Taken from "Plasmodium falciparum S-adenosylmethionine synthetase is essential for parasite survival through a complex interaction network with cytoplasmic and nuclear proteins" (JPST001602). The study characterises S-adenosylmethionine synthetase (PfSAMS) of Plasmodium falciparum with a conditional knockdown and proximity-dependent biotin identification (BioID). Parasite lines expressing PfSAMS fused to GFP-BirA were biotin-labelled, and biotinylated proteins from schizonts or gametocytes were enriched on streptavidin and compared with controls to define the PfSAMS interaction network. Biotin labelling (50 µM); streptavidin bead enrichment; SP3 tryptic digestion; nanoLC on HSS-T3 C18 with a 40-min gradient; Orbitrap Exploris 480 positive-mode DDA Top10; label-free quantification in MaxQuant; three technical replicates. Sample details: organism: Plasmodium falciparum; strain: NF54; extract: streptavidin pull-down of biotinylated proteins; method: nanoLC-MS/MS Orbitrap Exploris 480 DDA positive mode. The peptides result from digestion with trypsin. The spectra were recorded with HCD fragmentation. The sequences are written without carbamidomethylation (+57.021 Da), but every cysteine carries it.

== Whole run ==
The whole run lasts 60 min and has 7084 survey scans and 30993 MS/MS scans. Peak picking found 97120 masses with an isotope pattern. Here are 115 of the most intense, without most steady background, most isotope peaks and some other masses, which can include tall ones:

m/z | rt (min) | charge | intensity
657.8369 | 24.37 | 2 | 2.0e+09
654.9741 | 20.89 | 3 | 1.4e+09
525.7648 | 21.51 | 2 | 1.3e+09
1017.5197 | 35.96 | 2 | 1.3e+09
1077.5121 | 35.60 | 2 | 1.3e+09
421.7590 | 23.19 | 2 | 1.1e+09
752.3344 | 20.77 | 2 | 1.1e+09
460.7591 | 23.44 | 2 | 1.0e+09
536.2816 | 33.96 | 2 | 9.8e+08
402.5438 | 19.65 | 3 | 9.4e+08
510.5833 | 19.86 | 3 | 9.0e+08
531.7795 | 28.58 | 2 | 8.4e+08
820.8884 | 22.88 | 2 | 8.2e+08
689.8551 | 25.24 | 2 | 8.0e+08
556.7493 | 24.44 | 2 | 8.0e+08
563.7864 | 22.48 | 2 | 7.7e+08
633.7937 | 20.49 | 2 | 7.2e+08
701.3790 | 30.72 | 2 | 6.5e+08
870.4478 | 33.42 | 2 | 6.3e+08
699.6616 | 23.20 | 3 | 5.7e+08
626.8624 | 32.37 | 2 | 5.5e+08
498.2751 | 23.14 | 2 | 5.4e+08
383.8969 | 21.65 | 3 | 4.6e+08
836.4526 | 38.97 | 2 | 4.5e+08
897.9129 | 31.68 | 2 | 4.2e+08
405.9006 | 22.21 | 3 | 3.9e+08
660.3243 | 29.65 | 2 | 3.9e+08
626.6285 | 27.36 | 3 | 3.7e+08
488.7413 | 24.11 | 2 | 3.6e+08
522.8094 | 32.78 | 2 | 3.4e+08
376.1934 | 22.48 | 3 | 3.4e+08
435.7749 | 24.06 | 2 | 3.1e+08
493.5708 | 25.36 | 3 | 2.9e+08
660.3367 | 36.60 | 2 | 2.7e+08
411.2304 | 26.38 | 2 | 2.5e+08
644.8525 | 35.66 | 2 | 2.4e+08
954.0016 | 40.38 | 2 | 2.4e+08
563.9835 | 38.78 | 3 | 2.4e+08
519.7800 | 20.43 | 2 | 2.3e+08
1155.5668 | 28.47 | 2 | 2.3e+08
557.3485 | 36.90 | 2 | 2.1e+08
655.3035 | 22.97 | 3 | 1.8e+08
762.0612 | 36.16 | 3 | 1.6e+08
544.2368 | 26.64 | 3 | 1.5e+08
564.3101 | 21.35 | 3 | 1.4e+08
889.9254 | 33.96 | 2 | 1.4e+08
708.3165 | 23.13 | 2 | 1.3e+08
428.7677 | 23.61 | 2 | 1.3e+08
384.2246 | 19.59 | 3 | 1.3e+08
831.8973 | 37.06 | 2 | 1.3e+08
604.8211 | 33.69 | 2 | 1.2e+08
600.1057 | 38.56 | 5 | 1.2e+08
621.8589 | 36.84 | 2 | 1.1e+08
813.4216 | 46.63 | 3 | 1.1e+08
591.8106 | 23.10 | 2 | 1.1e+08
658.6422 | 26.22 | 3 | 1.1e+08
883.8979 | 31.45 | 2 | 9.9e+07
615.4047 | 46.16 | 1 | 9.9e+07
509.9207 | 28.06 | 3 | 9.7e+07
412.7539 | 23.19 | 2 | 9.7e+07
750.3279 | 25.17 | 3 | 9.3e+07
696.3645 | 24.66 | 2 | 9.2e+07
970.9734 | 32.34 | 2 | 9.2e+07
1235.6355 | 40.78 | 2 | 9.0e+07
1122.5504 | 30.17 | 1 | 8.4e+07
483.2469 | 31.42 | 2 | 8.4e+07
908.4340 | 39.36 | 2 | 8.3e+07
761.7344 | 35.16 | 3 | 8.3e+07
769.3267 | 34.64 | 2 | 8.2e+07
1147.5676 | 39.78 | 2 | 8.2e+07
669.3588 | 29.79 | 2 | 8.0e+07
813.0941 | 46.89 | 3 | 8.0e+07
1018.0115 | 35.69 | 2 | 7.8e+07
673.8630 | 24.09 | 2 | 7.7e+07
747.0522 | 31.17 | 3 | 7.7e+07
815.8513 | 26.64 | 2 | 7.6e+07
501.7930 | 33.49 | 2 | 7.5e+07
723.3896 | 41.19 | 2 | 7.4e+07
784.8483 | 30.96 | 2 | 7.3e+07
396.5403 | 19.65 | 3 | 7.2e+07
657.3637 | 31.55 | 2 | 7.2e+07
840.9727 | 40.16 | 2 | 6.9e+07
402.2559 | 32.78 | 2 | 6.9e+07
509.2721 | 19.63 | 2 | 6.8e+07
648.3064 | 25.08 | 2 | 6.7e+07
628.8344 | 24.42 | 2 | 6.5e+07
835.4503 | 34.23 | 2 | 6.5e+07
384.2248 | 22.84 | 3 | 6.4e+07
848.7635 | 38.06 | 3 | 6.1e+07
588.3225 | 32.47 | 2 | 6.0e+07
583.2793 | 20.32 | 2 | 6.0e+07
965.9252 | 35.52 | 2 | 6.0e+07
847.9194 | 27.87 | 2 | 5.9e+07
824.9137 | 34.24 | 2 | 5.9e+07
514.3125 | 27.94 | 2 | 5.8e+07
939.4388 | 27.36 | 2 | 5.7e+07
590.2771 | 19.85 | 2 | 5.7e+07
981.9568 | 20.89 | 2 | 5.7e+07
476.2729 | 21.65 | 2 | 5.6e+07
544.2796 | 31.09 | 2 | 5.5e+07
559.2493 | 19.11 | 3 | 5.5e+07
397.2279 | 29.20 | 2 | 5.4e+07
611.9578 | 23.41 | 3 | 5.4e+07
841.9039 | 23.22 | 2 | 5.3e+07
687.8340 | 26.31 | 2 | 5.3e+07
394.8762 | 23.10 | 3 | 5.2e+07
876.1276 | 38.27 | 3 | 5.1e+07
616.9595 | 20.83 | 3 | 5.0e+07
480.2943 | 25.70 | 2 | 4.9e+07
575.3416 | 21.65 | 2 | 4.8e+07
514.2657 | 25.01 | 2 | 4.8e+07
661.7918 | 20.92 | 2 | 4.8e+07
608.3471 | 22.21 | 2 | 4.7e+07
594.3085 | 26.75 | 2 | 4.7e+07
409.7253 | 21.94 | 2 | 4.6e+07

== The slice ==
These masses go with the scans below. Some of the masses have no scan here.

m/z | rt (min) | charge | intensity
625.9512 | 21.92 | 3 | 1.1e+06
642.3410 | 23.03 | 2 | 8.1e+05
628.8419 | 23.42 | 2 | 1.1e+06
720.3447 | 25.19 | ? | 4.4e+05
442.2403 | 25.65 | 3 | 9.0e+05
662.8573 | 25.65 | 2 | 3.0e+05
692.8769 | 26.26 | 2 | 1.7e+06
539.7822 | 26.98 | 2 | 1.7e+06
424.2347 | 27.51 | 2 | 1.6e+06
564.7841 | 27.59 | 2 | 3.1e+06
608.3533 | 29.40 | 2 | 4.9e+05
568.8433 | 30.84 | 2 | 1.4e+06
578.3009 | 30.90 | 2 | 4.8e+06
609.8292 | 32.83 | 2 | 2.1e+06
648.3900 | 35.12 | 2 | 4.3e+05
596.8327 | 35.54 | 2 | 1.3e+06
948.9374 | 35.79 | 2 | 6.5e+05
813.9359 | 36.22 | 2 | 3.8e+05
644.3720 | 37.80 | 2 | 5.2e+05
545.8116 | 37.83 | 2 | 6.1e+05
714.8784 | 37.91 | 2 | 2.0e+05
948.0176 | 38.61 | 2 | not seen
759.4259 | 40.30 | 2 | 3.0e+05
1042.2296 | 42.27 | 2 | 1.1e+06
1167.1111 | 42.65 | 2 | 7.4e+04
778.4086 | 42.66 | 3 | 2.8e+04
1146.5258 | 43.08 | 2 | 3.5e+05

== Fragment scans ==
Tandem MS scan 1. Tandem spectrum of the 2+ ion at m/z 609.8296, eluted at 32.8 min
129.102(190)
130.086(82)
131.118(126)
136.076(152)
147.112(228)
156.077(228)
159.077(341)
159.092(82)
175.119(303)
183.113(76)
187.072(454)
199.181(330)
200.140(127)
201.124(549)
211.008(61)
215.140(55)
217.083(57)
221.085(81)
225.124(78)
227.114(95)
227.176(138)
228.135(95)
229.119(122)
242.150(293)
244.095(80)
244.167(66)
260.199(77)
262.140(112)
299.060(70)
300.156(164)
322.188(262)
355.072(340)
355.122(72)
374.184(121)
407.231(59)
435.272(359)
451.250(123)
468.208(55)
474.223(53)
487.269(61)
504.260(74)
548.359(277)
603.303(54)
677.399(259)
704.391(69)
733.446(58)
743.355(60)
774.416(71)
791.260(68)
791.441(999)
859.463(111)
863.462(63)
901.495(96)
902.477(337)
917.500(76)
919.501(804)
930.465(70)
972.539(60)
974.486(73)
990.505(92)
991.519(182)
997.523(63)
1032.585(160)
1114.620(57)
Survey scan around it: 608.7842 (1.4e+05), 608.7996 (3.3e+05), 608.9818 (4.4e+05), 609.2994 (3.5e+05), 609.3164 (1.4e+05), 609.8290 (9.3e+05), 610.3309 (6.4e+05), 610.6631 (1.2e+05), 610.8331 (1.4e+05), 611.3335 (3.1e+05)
Ranked matches:
#1 DALQNEILFR	99%
What each peak is: 159.077: a2, 175.119: y1, 187.072: b2, 199.181: int(IL-CO), 227.176: int(IL), 242.150: int(LQ), 244.095: int(NE), 300.156: b3, 322.188: y2, 435.272: y3, 451.250: y7-H2O++, 548.359: y4, 677.399: y5, 774.416: y6-NH3, 791.441: y6, 901.495: y7-H2O, 902.477: y7-NH3, 919.501: y7, 1032.585: y8

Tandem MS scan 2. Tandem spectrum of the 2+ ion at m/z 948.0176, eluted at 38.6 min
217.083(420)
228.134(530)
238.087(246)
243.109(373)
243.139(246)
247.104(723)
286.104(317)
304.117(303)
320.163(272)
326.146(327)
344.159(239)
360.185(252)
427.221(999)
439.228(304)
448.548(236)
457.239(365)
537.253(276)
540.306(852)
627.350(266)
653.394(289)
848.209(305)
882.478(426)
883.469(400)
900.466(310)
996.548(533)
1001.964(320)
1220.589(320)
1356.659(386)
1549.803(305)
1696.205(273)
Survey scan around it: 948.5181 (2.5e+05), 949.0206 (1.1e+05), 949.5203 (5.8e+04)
Ranked matches:
#1 NQTIAVQQLPSLEIINN	99%
What each peak is: 243.109: b2, 247.104: y2, 326.146: b3-H2O, 344.159: b3, 360.185: y3, 427.221: int(PSLE), 439.228: b4-H2O, 457.239: b4, 540.306: int(PSLEI), 627.350: b6, 883.469: b8, 996.548: b9

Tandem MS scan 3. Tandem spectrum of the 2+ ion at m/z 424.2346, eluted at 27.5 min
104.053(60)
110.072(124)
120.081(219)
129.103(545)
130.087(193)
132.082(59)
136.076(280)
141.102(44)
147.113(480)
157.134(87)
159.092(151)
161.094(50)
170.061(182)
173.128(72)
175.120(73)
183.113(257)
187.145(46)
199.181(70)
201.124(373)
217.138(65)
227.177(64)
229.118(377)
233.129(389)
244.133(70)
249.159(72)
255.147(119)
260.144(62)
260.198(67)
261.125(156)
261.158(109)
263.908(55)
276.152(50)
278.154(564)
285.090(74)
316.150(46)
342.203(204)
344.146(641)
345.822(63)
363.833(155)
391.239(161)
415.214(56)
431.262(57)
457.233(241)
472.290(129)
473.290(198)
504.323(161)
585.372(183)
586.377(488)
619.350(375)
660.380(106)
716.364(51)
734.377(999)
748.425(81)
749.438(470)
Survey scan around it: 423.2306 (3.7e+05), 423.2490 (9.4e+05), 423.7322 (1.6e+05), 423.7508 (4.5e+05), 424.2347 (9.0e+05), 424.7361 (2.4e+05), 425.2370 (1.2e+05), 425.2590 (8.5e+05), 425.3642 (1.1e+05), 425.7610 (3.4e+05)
Ranked matches:
#1 LDDLLMK	99%
What each peak is: 104.053: imm(M), 129.103: y1-H2O, 130.087: y1-NH3, 147.113: y1, 199.181: int(LL-CO), 201.124: a2, 227.177: int(LL), 229.118: b2, 260.144: y2-H2O, 261.125: y2-NH3, 278.154: y2, 316.150: a3, 342.203: int(DLL), 344.146: b3, 391.239: y3, 457.233: b4, 504.323: y4, 619.350: y5, 716.364: y6-H2O, 734.377: y6

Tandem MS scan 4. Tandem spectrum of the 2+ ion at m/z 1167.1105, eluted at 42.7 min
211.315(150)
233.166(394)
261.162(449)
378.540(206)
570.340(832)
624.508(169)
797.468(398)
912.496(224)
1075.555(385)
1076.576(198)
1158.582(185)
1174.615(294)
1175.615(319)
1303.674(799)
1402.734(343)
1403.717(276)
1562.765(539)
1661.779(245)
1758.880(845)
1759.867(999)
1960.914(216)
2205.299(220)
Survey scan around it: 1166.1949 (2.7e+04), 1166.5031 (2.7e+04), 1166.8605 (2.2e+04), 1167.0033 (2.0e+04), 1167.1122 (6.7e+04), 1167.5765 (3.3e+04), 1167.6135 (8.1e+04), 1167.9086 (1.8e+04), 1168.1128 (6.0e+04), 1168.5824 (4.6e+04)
Ranked matches:
#1 FLLSNPVCVEVYDNLPQLGR	99%
What each peak is: 233.166: a2, 261.162: b2, 570.340: y5, 797.468: y7, 912.496: y8, 1075.555: y9, 1158.582: precursor-NH3++, 1174.615: y10, 1175.615: y10 13C, 1303.674: y11, 1402.734: y12, 1403.717: b12-H2O, 1562.765: y13, 1758.880: y15

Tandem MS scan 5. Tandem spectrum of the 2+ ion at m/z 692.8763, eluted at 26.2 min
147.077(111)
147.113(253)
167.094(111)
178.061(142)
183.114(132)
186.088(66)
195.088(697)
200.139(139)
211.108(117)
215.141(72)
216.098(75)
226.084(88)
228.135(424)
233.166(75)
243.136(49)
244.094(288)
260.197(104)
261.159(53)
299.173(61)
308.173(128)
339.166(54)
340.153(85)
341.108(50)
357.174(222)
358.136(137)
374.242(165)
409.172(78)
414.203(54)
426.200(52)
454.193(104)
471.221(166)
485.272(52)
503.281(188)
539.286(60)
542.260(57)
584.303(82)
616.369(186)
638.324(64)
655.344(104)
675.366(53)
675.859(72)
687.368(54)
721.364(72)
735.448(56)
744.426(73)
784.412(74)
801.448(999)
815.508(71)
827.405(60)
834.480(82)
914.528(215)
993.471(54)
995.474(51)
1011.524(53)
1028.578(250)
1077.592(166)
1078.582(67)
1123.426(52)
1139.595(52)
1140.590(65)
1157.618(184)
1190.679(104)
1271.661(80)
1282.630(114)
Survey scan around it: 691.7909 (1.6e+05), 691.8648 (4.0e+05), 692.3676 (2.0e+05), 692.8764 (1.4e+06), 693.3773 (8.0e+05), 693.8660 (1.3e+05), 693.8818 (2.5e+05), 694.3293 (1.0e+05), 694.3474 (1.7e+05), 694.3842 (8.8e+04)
Ranked matches:
#1 INENIGQIENIK	99%
What each peak is: 147.113: y1, 186.088: int(GQ), 200.139: a2, 211.108: b2-NH3, 215.141: int(IE-CO), 216.098: int(NE-CO), 226.084: int(NE-H2O), 228.135: b2, 243.136: int(IE), 244.094: int(NE), 260.197: y2, 299.173: int(IGQ), 339.166: b3-H2O, 340.153: b3-NH3, 357.174: b3, 358.136: int(NEN), 374.242: y3, 454.193: b4-NH3, 471.221: b4, 485.272: y4-H2O, 503.281: y4, 584.303: b5, 616.369: y5, 744.426: y6, 801.448: y7, 914.528: y8, 1028.578: y9, 1140.590: y10-NH3, 1157.618: y10, 1271.661: y11

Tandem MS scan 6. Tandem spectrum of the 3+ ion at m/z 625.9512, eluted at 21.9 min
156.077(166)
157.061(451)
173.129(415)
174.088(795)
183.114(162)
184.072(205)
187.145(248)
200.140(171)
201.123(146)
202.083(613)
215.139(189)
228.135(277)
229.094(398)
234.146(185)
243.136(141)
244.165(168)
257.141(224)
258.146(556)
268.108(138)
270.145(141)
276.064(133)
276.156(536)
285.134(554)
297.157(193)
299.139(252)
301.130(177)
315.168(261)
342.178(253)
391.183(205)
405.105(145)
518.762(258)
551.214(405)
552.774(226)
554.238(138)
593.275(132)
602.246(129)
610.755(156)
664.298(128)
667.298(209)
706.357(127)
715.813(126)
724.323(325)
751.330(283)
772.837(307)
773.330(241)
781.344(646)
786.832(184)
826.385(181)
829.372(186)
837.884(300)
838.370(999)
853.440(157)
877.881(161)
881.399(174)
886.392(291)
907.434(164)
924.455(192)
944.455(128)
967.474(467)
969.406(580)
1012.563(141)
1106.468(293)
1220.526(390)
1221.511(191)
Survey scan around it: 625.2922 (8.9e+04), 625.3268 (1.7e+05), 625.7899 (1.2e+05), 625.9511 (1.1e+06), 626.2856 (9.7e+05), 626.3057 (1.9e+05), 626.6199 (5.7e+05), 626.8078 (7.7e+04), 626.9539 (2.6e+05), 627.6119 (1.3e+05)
Ranked matches:
#1 NSLNNINHMSSICDEK	99%
What each peak is: 173.129: int(SL-CO), 174.088: a2, 183.114: int(SL-H2O), 184.072: b2-H2O, 200.140: int(LN-CO), 201.123: int(SL), 202.083: b2, 228.135: int(LN), 229.094: int(NN), 258.146: y2-H2O, 276.064: int(CD), 276.156: y2, 297.157: b3-H2O, 315.168: b3, 342.178: int(LNN), 391.183: y3, 405.105: int(CDE), 551.214: y4, 602.246: y10-NH3++, 610.755: y10++, 664.298: y5, 667.298: y11++, 715.813: y12-NH3++, 724.323: y12++, 751.330: y6, 772.837: y13-NH3++, 781.344: y13++, 829.372: y14-NH3++, 837.884: y14++, 838.370: y7, 881.399: y15++, 907.434: b8, 969.406: y8, 1106.468: y9

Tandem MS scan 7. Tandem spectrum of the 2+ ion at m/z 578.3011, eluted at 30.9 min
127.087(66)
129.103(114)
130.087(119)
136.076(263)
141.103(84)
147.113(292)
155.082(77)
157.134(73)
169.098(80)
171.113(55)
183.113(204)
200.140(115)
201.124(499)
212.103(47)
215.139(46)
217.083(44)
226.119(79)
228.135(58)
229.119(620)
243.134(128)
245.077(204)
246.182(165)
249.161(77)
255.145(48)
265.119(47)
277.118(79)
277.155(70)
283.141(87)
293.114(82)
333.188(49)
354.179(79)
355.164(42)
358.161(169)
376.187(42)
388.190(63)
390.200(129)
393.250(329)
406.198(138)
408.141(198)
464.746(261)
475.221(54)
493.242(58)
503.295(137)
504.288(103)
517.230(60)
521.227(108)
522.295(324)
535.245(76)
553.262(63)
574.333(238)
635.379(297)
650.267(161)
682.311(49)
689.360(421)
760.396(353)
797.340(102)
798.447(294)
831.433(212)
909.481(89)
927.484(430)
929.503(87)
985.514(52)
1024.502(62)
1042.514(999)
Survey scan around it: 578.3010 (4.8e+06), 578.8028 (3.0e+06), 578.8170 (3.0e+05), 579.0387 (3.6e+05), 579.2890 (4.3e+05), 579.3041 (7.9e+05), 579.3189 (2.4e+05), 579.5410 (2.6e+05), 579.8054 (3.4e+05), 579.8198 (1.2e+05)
Ranked matches:
#1 IDEYIEFVK	99%
What each peak is: 129.103: y1-H2O, 130.087: y1-NH3, 136.076: imm(Y), 147.113: y1, 201.124: a2, 215.139: int(IE-CO), 217.083: int(DE-CO), 229.119: b2, 243.134: int(IE), 245.077: int(DE), 246.182: y2, 249.161: int(YI-CO), 265.119: int(EY-CO), 277.118: int(EF), 277.155: int(YI), 293.114: int(EY), 358.161: b3, 376.187: int(EFV), 388.190: int(EYI-H2O), 393.250: y3, 406.198: int(EYI), 408.141: int(DEY), 504.288: y4-H2O, 521.227: b4, 522.295: y4, 535.245: int(EYIE), 635.379: y5, 798.447: y6, 909.481: y7-H2O, 927.484: y7, 1024.502: y8-H2O, 1042.514: y8

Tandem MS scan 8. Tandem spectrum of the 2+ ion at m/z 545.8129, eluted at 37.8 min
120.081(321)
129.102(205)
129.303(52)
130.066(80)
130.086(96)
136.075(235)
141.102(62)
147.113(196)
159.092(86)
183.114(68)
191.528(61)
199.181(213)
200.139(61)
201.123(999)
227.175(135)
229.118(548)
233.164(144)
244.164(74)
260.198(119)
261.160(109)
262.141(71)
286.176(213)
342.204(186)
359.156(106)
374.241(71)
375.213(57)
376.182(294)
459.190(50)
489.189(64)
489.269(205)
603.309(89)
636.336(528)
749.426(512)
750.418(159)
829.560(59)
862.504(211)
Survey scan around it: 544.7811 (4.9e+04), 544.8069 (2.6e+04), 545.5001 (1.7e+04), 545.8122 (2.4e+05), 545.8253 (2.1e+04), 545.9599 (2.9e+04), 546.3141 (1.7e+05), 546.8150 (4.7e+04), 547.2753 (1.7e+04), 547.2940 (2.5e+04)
Ranked matches:
#1 DLIIFLNDK	99%
What each peak is: 120.081: imm(F), 129.102: y1-H2O, 130.086: y1-NH3, 147.113: y1, 199.181: int(LI-CO), 201.123: a2, 227.175: int(LI), 229.118: b2, 233.164: int(IF-CO), 261.160: int(IF), 262.141: y2, 342.204: b3, 359.156: y3-NH3, 375.213: y6++, 376.182: y3, 489.269: y4, 636.336: y5, 749.426: y6, 862.504: y7

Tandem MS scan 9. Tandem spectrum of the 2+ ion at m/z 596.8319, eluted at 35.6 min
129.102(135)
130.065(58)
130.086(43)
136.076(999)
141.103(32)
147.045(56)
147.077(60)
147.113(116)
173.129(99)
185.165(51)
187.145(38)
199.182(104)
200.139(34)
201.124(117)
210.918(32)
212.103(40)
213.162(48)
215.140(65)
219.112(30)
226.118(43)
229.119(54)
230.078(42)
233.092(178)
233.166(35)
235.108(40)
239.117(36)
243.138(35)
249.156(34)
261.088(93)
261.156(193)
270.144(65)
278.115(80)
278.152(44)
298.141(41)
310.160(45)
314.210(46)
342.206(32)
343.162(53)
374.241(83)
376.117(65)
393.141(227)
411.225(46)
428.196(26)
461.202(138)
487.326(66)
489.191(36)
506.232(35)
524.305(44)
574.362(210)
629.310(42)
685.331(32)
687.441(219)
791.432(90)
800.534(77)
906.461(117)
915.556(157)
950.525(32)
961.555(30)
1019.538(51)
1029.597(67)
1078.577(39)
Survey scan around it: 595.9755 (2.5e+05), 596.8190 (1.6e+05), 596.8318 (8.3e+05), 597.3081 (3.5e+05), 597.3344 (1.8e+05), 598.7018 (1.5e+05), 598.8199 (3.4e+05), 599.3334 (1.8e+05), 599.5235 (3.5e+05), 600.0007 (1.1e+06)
Ranked matches:
#1 YNDLISLLNK	99%
What each peak is: 129.102: y1-H2O, 130.086: y1-NH3, 136.076: imm(Y), 147.113: y1, 173.129: int(IS-CO), 201.124: int(IS), 229.119: int(DL), 230.078: int(ND), 261.088: b2-NH3, 261.156: y2, 278.115: b2, 314.210: int(LIS), 342.206: int(DLI), 343.162: int(NDL), 374.241: y3, 376.117: b3-NH3, 393.141: b3, 487.326: y4, 506.232: b4, 574.362: y5, 687.441: y6, 800.534: y7, 915.556: y8, 1029.597: y9

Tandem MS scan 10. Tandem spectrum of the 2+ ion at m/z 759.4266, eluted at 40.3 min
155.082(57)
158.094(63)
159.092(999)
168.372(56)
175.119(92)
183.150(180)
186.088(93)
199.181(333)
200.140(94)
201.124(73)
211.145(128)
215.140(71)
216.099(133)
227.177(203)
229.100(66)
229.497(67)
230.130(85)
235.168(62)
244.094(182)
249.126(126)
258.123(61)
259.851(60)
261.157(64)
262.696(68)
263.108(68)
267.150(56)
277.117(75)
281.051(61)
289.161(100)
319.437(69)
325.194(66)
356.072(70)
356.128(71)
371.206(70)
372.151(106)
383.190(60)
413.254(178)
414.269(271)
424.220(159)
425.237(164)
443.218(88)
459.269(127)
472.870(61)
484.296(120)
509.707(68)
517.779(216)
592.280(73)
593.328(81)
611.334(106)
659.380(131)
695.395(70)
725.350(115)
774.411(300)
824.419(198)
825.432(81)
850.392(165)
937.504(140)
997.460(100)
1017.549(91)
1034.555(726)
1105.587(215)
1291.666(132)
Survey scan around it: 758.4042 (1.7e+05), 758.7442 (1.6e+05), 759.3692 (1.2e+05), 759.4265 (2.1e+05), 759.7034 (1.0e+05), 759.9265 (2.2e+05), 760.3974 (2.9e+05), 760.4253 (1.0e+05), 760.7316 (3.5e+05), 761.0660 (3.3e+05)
Ranked matches:
#1 LLWAPIVDSVYNK	99%
What each peak is: 159.092: imm(W), 183.150: int(PI-CO), 199.181: a2, 211.145: int(PI), 227.177: b2, 230.130: int(WA-CO), 258.123: int(WA), 261.157: y2, 371.206: int(LWA), 413.254: b3, 424.220: y3, 425.237: int(PIVD), 484.296: b4, 517.779: y9++, 725.350: y6, 824.419: y7, 937.504: y8, 1034.555: y9, 1105.587: y10, 1291.666: y11

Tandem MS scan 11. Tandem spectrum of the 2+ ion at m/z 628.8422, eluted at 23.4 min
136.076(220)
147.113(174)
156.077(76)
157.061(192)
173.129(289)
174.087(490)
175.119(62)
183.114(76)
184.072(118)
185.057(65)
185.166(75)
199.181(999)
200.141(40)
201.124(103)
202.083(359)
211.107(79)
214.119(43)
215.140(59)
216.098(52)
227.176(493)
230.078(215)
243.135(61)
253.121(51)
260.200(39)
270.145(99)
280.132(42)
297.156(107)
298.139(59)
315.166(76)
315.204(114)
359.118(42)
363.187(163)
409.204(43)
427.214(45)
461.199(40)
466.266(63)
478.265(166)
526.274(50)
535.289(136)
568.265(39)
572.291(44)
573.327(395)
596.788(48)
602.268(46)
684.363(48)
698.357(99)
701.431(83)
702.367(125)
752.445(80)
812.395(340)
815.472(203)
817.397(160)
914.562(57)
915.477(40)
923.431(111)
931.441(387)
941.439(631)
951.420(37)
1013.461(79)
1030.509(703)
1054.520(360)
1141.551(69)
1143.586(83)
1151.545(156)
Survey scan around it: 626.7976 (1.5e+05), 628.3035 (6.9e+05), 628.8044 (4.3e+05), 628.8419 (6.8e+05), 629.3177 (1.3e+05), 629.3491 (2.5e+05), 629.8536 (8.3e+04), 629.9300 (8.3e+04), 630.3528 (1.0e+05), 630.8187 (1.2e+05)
Ranked matches:
#1 IIVNDEPISEK	99%
What each peak is: 147.113: y1, 199.181: a2, 227.176: b2, 363.187: y3, 409.204: y7++, 572.291: y10++, 573.327: y5, 684.363: b6, 702.367: y6, 817.397: y7, 931.441: y8, 1030.509: y9, 1143.586: y10

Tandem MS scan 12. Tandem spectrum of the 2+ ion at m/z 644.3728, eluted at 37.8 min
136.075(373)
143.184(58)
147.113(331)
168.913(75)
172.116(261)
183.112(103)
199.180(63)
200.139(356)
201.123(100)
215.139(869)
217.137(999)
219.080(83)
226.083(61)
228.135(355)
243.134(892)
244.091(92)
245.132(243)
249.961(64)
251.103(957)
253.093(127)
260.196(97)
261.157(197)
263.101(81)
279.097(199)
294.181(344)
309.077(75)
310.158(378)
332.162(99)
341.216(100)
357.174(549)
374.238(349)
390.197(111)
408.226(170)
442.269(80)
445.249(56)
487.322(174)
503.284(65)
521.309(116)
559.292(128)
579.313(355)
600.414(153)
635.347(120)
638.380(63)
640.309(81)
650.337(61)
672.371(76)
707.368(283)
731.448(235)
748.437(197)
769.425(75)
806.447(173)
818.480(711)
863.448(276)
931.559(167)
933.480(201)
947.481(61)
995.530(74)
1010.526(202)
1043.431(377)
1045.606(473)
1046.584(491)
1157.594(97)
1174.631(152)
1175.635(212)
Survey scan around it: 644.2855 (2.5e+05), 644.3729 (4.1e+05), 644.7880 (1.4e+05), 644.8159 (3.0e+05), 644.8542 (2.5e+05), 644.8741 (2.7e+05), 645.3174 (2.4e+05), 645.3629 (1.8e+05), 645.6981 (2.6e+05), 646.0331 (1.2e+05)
Ranked matches:
#1 IENISMLINLK	99%
What each peak is: 147.113: y1, 215.139: a2, 243.134: b2, 260.196: y2, 332.162: int(ISM), 341.216: int(LIN), 357.174: b3, 374.238: y3, 445.249: int(ISML), 487.322: y4, 579.313: y10-NH3++, 600.414: y5, 731.448: y6, 818.480: y7, 931.559: y8, 1010.526: b9-H2O, 1045.606: y9, 1174.631: y10, 1175.635: y10 13C

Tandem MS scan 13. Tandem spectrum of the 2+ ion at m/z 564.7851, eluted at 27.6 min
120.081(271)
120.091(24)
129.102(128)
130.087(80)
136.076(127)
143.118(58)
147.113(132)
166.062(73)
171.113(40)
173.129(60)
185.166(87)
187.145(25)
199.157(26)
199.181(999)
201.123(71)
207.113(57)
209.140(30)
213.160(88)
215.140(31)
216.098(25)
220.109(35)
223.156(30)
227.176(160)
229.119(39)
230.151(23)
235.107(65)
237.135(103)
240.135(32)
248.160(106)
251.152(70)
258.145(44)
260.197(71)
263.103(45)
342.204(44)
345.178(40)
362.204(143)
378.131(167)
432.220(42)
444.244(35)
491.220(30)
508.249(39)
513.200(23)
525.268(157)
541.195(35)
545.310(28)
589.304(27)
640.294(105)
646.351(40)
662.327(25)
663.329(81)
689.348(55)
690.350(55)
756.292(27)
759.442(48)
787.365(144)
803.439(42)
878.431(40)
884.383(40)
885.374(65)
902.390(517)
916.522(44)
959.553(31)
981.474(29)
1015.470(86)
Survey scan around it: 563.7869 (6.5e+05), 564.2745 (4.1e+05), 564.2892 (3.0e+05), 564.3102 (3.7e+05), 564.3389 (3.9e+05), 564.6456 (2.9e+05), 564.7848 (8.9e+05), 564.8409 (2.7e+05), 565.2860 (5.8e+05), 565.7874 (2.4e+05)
Ranked matches:
#1 LIDFDYNTK	99%
What each peak is: 120.081: imm(F), 129.102: y1-H2O, 130.087: y1-NH3, 136.076: imm(Y), 147.113: y1, 199.181: a2, 201.123: int(ID-CO), 216.098: int(NT), 227.176: b2, 229.119: int(ID), 230.151: y2-H2O, 235.107: int(DF-CO), 248.160: y2, 263.103: int(DF), 342.204: b3, 345.178: y3-NH3, 362.204: y3, 378.131: int(DFD), 525.268: y4, 541.195: int(DFDY), 640.294: y5, 787.365: y6, 884.383: y7-H2O, 902.390: y7, 1015.470: y8

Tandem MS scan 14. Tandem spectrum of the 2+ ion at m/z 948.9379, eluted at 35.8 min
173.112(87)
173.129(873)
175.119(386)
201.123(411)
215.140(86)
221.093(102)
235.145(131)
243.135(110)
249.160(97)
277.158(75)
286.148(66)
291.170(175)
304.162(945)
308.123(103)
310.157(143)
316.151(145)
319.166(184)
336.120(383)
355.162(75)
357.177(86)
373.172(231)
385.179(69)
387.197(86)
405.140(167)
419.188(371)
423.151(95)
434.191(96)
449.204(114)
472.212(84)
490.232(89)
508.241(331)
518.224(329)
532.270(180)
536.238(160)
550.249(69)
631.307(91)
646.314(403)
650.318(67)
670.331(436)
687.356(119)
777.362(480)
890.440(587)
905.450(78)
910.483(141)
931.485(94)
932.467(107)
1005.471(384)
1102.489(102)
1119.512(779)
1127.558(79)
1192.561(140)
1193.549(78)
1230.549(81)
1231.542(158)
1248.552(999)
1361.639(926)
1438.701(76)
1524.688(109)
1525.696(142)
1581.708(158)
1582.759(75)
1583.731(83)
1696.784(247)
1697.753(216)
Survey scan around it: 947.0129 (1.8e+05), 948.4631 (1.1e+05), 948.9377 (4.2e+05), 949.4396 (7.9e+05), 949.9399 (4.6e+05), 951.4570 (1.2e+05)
Ranked matches:
#1 SIDGYLENDLMNIDER	99%
What each peak is: 173.129: a2, 175.119: y1, 201.123: b2, 215.140: int(LE-CO), 221.093: int(GY), 243.135: int(LE), 286.148: y2-H2O, 304.162: y2, 316.151: b3, 336.120: int(DGY), 355.162: b4-H2O, 357.177: int(LEN), 373.172: b4, 419.188: y3, 449.204: int(IDGY), 508.241: a5, 518.224: b5-H2O, 532.270: y4, 536.238: b5, 631.307: b6-H2O, 646.314: y5, 777.362: y6, 890.440: y7, 1005.471: y8, 1119.512: y9, 1230.549: y10-H2O, 1248.552: y10, 1361.639: y11, 1524.688: y12, 1525.696: y12 13C, 1581.708: y13

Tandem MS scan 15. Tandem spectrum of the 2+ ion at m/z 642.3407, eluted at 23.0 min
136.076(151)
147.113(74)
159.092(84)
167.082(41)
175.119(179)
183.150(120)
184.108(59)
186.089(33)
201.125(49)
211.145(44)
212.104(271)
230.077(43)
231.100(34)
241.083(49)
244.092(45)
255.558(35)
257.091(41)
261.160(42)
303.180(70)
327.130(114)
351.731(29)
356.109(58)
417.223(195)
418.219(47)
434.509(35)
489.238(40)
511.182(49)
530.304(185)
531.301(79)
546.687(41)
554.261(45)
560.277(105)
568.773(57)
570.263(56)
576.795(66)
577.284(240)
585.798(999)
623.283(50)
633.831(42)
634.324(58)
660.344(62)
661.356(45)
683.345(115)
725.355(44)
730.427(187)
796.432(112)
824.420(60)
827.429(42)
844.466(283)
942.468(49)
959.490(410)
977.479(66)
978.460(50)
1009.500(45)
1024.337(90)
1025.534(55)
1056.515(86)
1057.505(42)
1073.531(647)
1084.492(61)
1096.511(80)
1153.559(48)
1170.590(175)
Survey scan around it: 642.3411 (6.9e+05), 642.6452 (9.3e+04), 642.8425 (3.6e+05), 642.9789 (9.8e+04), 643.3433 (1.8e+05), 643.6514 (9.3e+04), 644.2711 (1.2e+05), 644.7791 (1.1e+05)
Ranked matches:
#1 IPNDNSLLNQR	99%
What each peak is: 175.119: y1, 183.150: a2, 184.108: int(PN-CO), 201.125: int(SL), 211.145: b2, 212.104: int(PN), 230.077: int(ND), 303.180: y2, 327.130: int(PND), 417.223: y3, 530.304: y4, 554.261: b5, 576.795: y10-H2O++, 577.284: y10-NH3++, 585.798: y10++, 623.283: b6-H2O, 633.831: precursor-NH3++, 730.427: y6, 827.429: y7-NH3, 844.466: y7, 942.468: y8-NH3, 959.490: y8, 1056.515: y9-NH3, 1073.531: y9, 1153.559: y10-NH3, 1170.590: y10

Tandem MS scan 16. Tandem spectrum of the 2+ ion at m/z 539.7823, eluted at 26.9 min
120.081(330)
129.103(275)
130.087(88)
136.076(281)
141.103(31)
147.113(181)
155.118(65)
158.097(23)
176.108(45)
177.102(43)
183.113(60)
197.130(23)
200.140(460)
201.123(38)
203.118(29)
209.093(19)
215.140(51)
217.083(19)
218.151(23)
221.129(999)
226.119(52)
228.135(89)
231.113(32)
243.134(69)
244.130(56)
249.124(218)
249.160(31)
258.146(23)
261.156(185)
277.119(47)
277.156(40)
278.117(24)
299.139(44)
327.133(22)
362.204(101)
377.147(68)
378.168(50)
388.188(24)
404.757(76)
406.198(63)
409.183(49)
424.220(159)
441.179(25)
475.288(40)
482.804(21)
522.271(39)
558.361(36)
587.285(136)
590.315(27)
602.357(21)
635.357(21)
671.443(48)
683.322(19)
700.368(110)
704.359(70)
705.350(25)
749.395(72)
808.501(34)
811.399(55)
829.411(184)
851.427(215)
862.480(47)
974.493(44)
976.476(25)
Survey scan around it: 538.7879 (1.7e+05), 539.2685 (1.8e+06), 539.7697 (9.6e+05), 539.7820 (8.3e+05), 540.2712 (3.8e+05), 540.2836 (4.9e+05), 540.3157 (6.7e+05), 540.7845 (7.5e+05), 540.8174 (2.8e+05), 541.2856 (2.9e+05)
Ranked matches:
#1 NIFNDISQK	99%
What each peak is: 120.081: imm(F), 129.103: y1-H2O, 130.087: y1-NH3, 147.113: y1, 200.140: a2, 228.135: b2, 258.146: y2-NH3, 362.204: y3, 377.147: int(FND), 475.288: y4, 590.315: y5, 704.359: y6, 851.427: y7
Probable second peptide in the scan: TFELYYNK [z=2] - 249.124: b2, 261.156: y2, 378.168: b3, 424.220: y3, 587.285: y4, 700.368: y5, 829.411: y6, 976.476: y7

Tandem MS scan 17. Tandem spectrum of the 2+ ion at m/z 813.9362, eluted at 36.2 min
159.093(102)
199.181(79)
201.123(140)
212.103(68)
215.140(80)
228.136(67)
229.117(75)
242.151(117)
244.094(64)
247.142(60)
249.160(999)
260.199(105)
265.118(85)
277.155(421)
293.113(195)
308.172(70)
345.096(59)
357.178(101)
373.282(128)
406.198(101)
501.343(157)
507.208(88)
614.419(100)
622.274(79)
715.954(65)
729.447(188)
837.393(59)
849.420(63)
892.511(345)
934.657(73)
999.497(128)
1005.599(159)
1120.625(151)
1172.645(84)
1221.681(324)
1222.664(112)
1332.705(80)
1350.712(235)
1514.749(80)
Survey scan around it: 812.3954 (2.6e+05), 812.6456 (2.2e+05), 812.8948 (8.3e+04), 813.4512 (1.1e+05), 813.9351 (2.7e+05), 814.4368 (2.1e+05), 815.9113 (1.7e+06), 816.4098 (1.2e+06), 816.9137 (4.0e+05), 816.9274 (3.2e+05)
Ranked matches:
#1 IYETDIYDIQIIK	99%
What each peak is: 201.123: int(DI-CO), 229.117: int(DI), 242.151: int(IQ), 249.160: a2, 260.199: y2, 265.118: int(YE-CO), 277.155: b2, 293.113: int(YE), 357.178: int(DIQ), 373.282: y3, 406.198: b3, 501.343: y4, 507.208: int(DIYD), 614.419: y5, 622.274: b5, 729.447: y6, 892.511: y7, 1005.599: y8, 1120.625: y9, 1221.681: y10, 1332.705: y11-H2O, 1350.712: y11

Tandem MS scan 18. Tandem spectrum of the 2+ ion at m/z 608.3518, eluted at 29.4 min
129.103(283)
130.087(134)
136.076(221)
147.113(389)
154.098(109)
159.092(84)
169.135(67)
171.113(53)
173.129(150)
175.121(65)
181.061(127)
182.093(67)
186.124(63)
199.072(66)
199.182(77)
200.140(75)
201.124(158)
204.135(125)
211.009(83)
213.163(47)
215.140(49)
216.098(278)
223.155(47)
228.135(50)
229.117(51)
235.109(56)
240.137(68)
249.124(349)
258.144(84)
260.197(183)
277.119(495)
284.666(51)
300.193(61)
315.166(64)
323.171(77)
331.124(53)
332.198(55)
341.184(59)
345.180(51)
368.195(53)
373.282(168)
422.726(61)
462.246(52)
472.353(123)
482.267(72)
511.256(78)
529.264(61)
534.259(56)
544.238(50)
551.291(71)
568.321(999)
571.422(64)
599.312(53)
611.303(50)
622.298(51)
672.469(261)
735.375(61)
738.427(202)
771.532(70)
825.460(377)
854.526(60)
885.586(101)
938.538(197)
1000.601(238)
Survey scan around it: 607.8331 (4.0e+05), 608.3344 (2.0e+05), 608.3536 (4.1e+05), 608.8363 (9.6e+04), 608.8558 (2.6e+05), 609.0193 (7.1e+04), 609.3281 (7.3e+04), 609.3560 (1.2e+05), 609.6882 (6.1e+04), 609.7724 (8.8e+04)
Ranked matches:
#1 SQDNVTVVLIK	99%
What each peak is: 129.103: y1-H2O, 130.087: y1-NH3, 147.113: y1, 199.072: b2-NH3, 216.098: b2, 260.197: y2, 300.193: int(VTV), 315.166: int(NVT), 331.124: b3, 373.282: y3, 472.353: y4, 544.238: b5, 571.422: y5, 672.469: y6, 771.532: y7, 885.586: y8, 1000.601: y9

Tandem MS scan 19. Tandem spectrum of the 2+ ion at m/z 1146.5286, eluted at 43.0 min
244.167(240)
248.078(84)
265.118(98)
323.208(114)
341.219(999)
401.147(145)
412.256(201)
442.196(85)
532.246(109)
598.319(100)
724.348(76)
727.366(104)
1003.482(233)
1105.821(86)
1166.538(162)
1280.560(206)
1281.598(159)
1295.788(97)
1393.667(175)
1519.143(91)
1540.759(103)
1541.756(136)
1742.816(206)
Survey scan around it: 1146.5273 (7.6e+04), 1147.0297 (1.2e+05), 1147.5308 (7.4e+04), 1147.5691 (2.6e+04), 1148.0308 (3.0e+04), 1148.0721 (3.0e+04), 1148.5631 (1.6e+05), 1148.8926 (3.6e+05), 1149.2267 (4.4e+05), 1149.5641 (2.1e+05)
Ranked matches:
#1 EYSGLSDFLNYFEEGEAPPK	99%
What each peak is: 244.167: y2, 265.118: a2, 323.208: y3-H2O, 341.219: y3, 412.256: y4, 532.246: b5-H2O, 598.319: y6, 727.366: y7, 1003.482: y9, 1166.538: y10, 1280.560: y11, 1393.667: y12, 1540.759: y13, 1541.756: y13 13C, 1742.816: y15

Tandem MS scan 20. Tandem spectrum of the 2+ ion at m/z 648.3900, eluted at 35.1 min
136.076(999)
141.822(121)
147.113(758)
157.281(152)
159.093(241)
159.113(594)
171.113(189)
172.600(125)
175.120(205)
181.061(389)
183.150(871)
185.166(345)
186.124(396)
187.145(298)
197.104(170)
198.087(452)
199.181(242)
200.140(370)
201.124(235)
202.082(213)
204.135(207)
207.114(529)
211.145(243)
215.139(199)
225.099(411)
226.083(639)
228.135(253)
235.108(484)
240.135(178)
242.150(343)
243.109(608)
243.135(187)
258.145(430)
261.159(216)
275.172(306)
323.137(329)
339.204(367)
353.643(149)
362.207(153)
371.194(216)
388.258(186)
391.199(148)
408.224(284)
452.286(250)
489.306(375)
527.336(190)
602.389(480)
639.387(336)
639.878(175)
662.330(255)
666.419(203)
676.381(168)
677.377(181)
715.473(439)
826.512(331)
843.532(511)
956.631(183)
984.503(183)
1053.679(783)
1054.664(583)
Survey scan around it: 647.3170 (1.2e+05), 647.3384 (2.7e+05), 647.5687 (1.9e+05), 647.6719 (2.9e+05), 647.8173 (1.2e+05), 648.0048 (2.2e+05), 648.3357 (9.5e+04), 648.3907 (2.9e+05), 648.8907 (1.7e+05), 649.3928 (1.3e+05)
Ranked matches:
#1 QNPIQLLTLQK	99%
What each peak is: 147.113: y1, 225.099: b2-H2O, 226.083: b2-NH3, 243.109: b2, 258.145: y2-NH3, 275.172: y2, 323.137: b3-NH3, 339.204: int(PIQ), 388.258: y3, 452.286: int(PIQL), 489.306: y4, 527.336: y9++, 602.389: y5, 639.387: precursor-H2O++, 639.878: precursor-NH3++, 666.419: int(PIQLLT), 676.381: b6-H2O, 715.473: y6, 826.512: y7-NH3, 843.532: y7, 956.631: y8, 1053.679: y9

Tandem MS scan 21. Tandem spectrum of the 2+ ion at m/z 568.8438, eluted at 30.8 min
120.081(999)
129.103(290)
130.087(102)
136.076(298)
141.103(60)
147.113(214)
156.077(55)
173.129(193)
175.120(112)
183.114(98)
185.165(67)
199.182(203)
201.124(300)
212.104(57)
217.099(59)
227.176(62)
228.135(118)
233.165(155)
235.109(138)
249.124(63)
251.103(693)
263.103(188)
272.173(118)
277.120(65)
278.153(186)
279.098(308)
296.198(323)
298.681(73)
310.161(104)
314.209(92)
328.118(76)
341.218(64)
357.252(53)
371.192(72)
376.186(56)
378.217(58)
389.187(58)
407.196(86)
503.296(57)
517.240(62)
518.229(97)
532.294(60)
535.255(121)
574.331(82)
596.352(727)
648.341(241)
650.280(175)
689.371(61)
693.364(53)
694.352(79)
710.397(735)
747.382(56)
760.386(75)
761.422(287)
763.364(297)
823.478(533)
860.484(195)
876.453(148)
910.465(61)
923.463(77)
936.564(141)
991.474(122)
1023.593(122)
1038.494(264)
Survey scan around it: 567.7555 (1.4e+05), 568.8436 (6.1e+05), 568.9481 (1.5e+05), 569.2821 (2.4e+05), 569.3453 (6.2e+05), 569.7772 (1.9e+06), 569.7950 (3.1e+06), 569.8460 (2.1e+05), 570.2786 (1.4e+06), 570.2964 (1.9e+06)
Ranked matches:
#1 LSIINPNLPR	99%
What each peak is: 173.129: a2, 175.120: y1, 183.114: b2-H2O, 201.124: b2, 272.173: y2, 296.198: b3-H2O, 298.681: y5++, 314.209: b3, 341.218: int(IIN), 503.296: y9-H2O++, 596.352: y5, 693.364: y6-NH3, 710.397: y6, 823.478: y7, 936.564: y8, 1023.593: y9
Probable second peptide in the scan: FDILDQEMK [z=2] - 147.113: y1, 263.103: b2, 278.153: y2, 376.186: b3, 407.196: y3, 535.255: y4, 650.280: y5, 763.364: y6, 876.453: y7, 991.474: y8

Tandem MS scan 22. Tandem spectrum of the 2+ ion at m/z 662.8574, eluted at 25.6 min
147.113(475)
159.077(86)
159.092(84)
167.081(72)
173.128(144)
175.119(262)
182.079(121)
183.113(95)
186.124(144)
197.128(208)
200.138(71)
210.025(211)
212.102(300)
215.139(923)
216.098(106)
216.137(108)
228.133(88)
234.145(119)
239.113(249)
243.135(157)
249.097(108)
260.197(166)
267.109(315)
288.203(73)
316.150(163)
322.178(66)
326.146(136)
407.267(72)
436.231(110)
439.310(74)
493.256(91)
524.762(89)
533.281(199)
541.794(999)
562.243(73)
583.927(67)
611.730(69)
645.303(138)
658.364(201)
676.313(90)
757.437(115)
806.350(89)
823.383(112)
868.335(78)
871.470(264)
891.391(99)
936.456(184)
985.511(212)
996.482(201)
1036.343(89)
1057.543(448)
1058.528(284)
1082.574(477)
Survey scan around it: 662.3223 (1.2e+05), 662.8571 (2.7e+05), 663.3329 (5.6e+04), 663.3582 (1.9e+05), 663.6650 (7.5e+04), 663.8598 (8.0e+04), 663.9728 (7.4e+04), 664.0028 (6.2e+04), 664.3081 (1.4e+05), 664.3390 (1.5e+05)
Ranked matches:
#1 ELPNNVNHFLK	99%
What each peak is: 147.113: y1, 212.102: int(PN), 215.139: a2, 243.135: b2, 260.197: y2, 322.178: b3-H2O, 326.146: int(PNN), 407.267: y3, 493.256: y8++, 533.281: y9-NH3++, 541.794: y9++, 658.364: y5, 676.313: int(PNNVNH), 757.437: y6, 871.470: y7, 985.511: y8, 1082.574: y9

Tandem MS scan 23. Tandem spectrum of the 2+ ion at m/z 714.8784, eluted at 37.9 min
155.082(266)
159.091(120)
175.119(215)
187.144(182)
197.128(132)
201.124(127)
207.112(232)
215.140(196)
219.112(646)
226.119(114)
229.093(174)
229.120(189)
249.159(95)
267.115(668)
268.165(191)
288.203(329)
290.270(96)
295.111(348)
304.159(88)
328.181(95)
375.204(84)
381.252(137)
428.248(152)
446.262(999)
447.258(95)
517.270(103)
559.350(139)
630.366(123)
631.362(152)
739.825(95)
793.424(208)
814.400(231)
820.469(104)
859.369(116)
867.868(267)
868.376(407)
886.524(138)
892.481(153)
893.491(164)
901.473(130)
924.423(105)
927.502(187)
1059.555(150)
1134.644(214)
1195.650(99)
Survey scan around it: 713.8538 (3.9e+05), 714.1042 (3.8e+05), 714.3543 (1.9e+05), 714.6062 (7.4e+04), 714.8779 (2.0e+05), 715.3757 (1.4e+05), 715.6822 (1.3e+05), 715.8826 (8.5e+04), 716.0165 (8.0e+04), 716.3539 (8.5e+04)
Ranked matches:
#1 YMFTDVLIPTTK	90%
What each peak is: 267.115: a2, 295.111: b2, 428.248: y4-H2O, 446.262: y4, 559.350: y5, 886.524: y8, 1134.644: y10

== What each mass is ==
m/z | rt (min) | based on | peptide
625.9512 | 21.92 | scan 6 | NSLNNINHMSSICDEK
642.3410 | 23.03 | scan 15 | IPNDNSLLNQR
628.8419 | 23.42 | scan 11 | IIVNDEPISEK
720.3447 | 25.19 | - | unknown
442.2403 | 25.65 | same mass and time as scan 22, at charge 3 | ELPNNVNHFLK
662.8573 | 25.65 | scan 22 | ELPNNVNHFLK
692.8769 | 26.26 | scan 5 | INENIGQIENIK
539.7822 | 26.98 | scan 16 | NIFNDISQK
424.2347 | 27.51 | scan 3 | LDDLLMK
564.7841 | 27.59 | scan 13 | LIDFDYNTK
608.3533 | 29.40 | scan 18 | SQDNVTVVLIK
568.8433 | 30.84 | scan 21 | LSIINPNLPR
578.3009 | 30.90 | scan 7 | IDEYIEFVK
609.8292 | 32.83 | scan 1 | DALQNEILFR
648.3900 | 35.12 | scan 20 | QNPIQLLTLQK
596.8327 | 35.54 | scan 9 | YNDLISLLNK
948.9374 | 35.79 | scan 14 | SIDGYLENDLMNIDER
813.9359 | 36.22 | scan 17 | IYETDIYDIQIIK
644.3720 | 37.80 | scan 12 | IENISMLINLK
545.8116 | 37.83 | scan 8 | DLIIFLNDK
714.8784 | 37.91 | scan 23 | YMFTDVLIPTTK
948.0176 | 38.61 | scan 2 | NQTIAVQQLPSLEIINN
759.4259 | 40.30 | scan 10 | LLWAPIVDSVYNK
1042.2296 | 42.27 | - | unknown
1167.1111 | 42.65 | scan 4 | FLLSNPVCVEVYDNLPQLGR
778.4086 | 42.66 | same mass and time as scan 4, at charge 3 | FLLSNPVCVEVYDNLPQLGR
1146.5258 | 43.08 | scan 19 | EYSGLSDFLNYFEEGEAPPK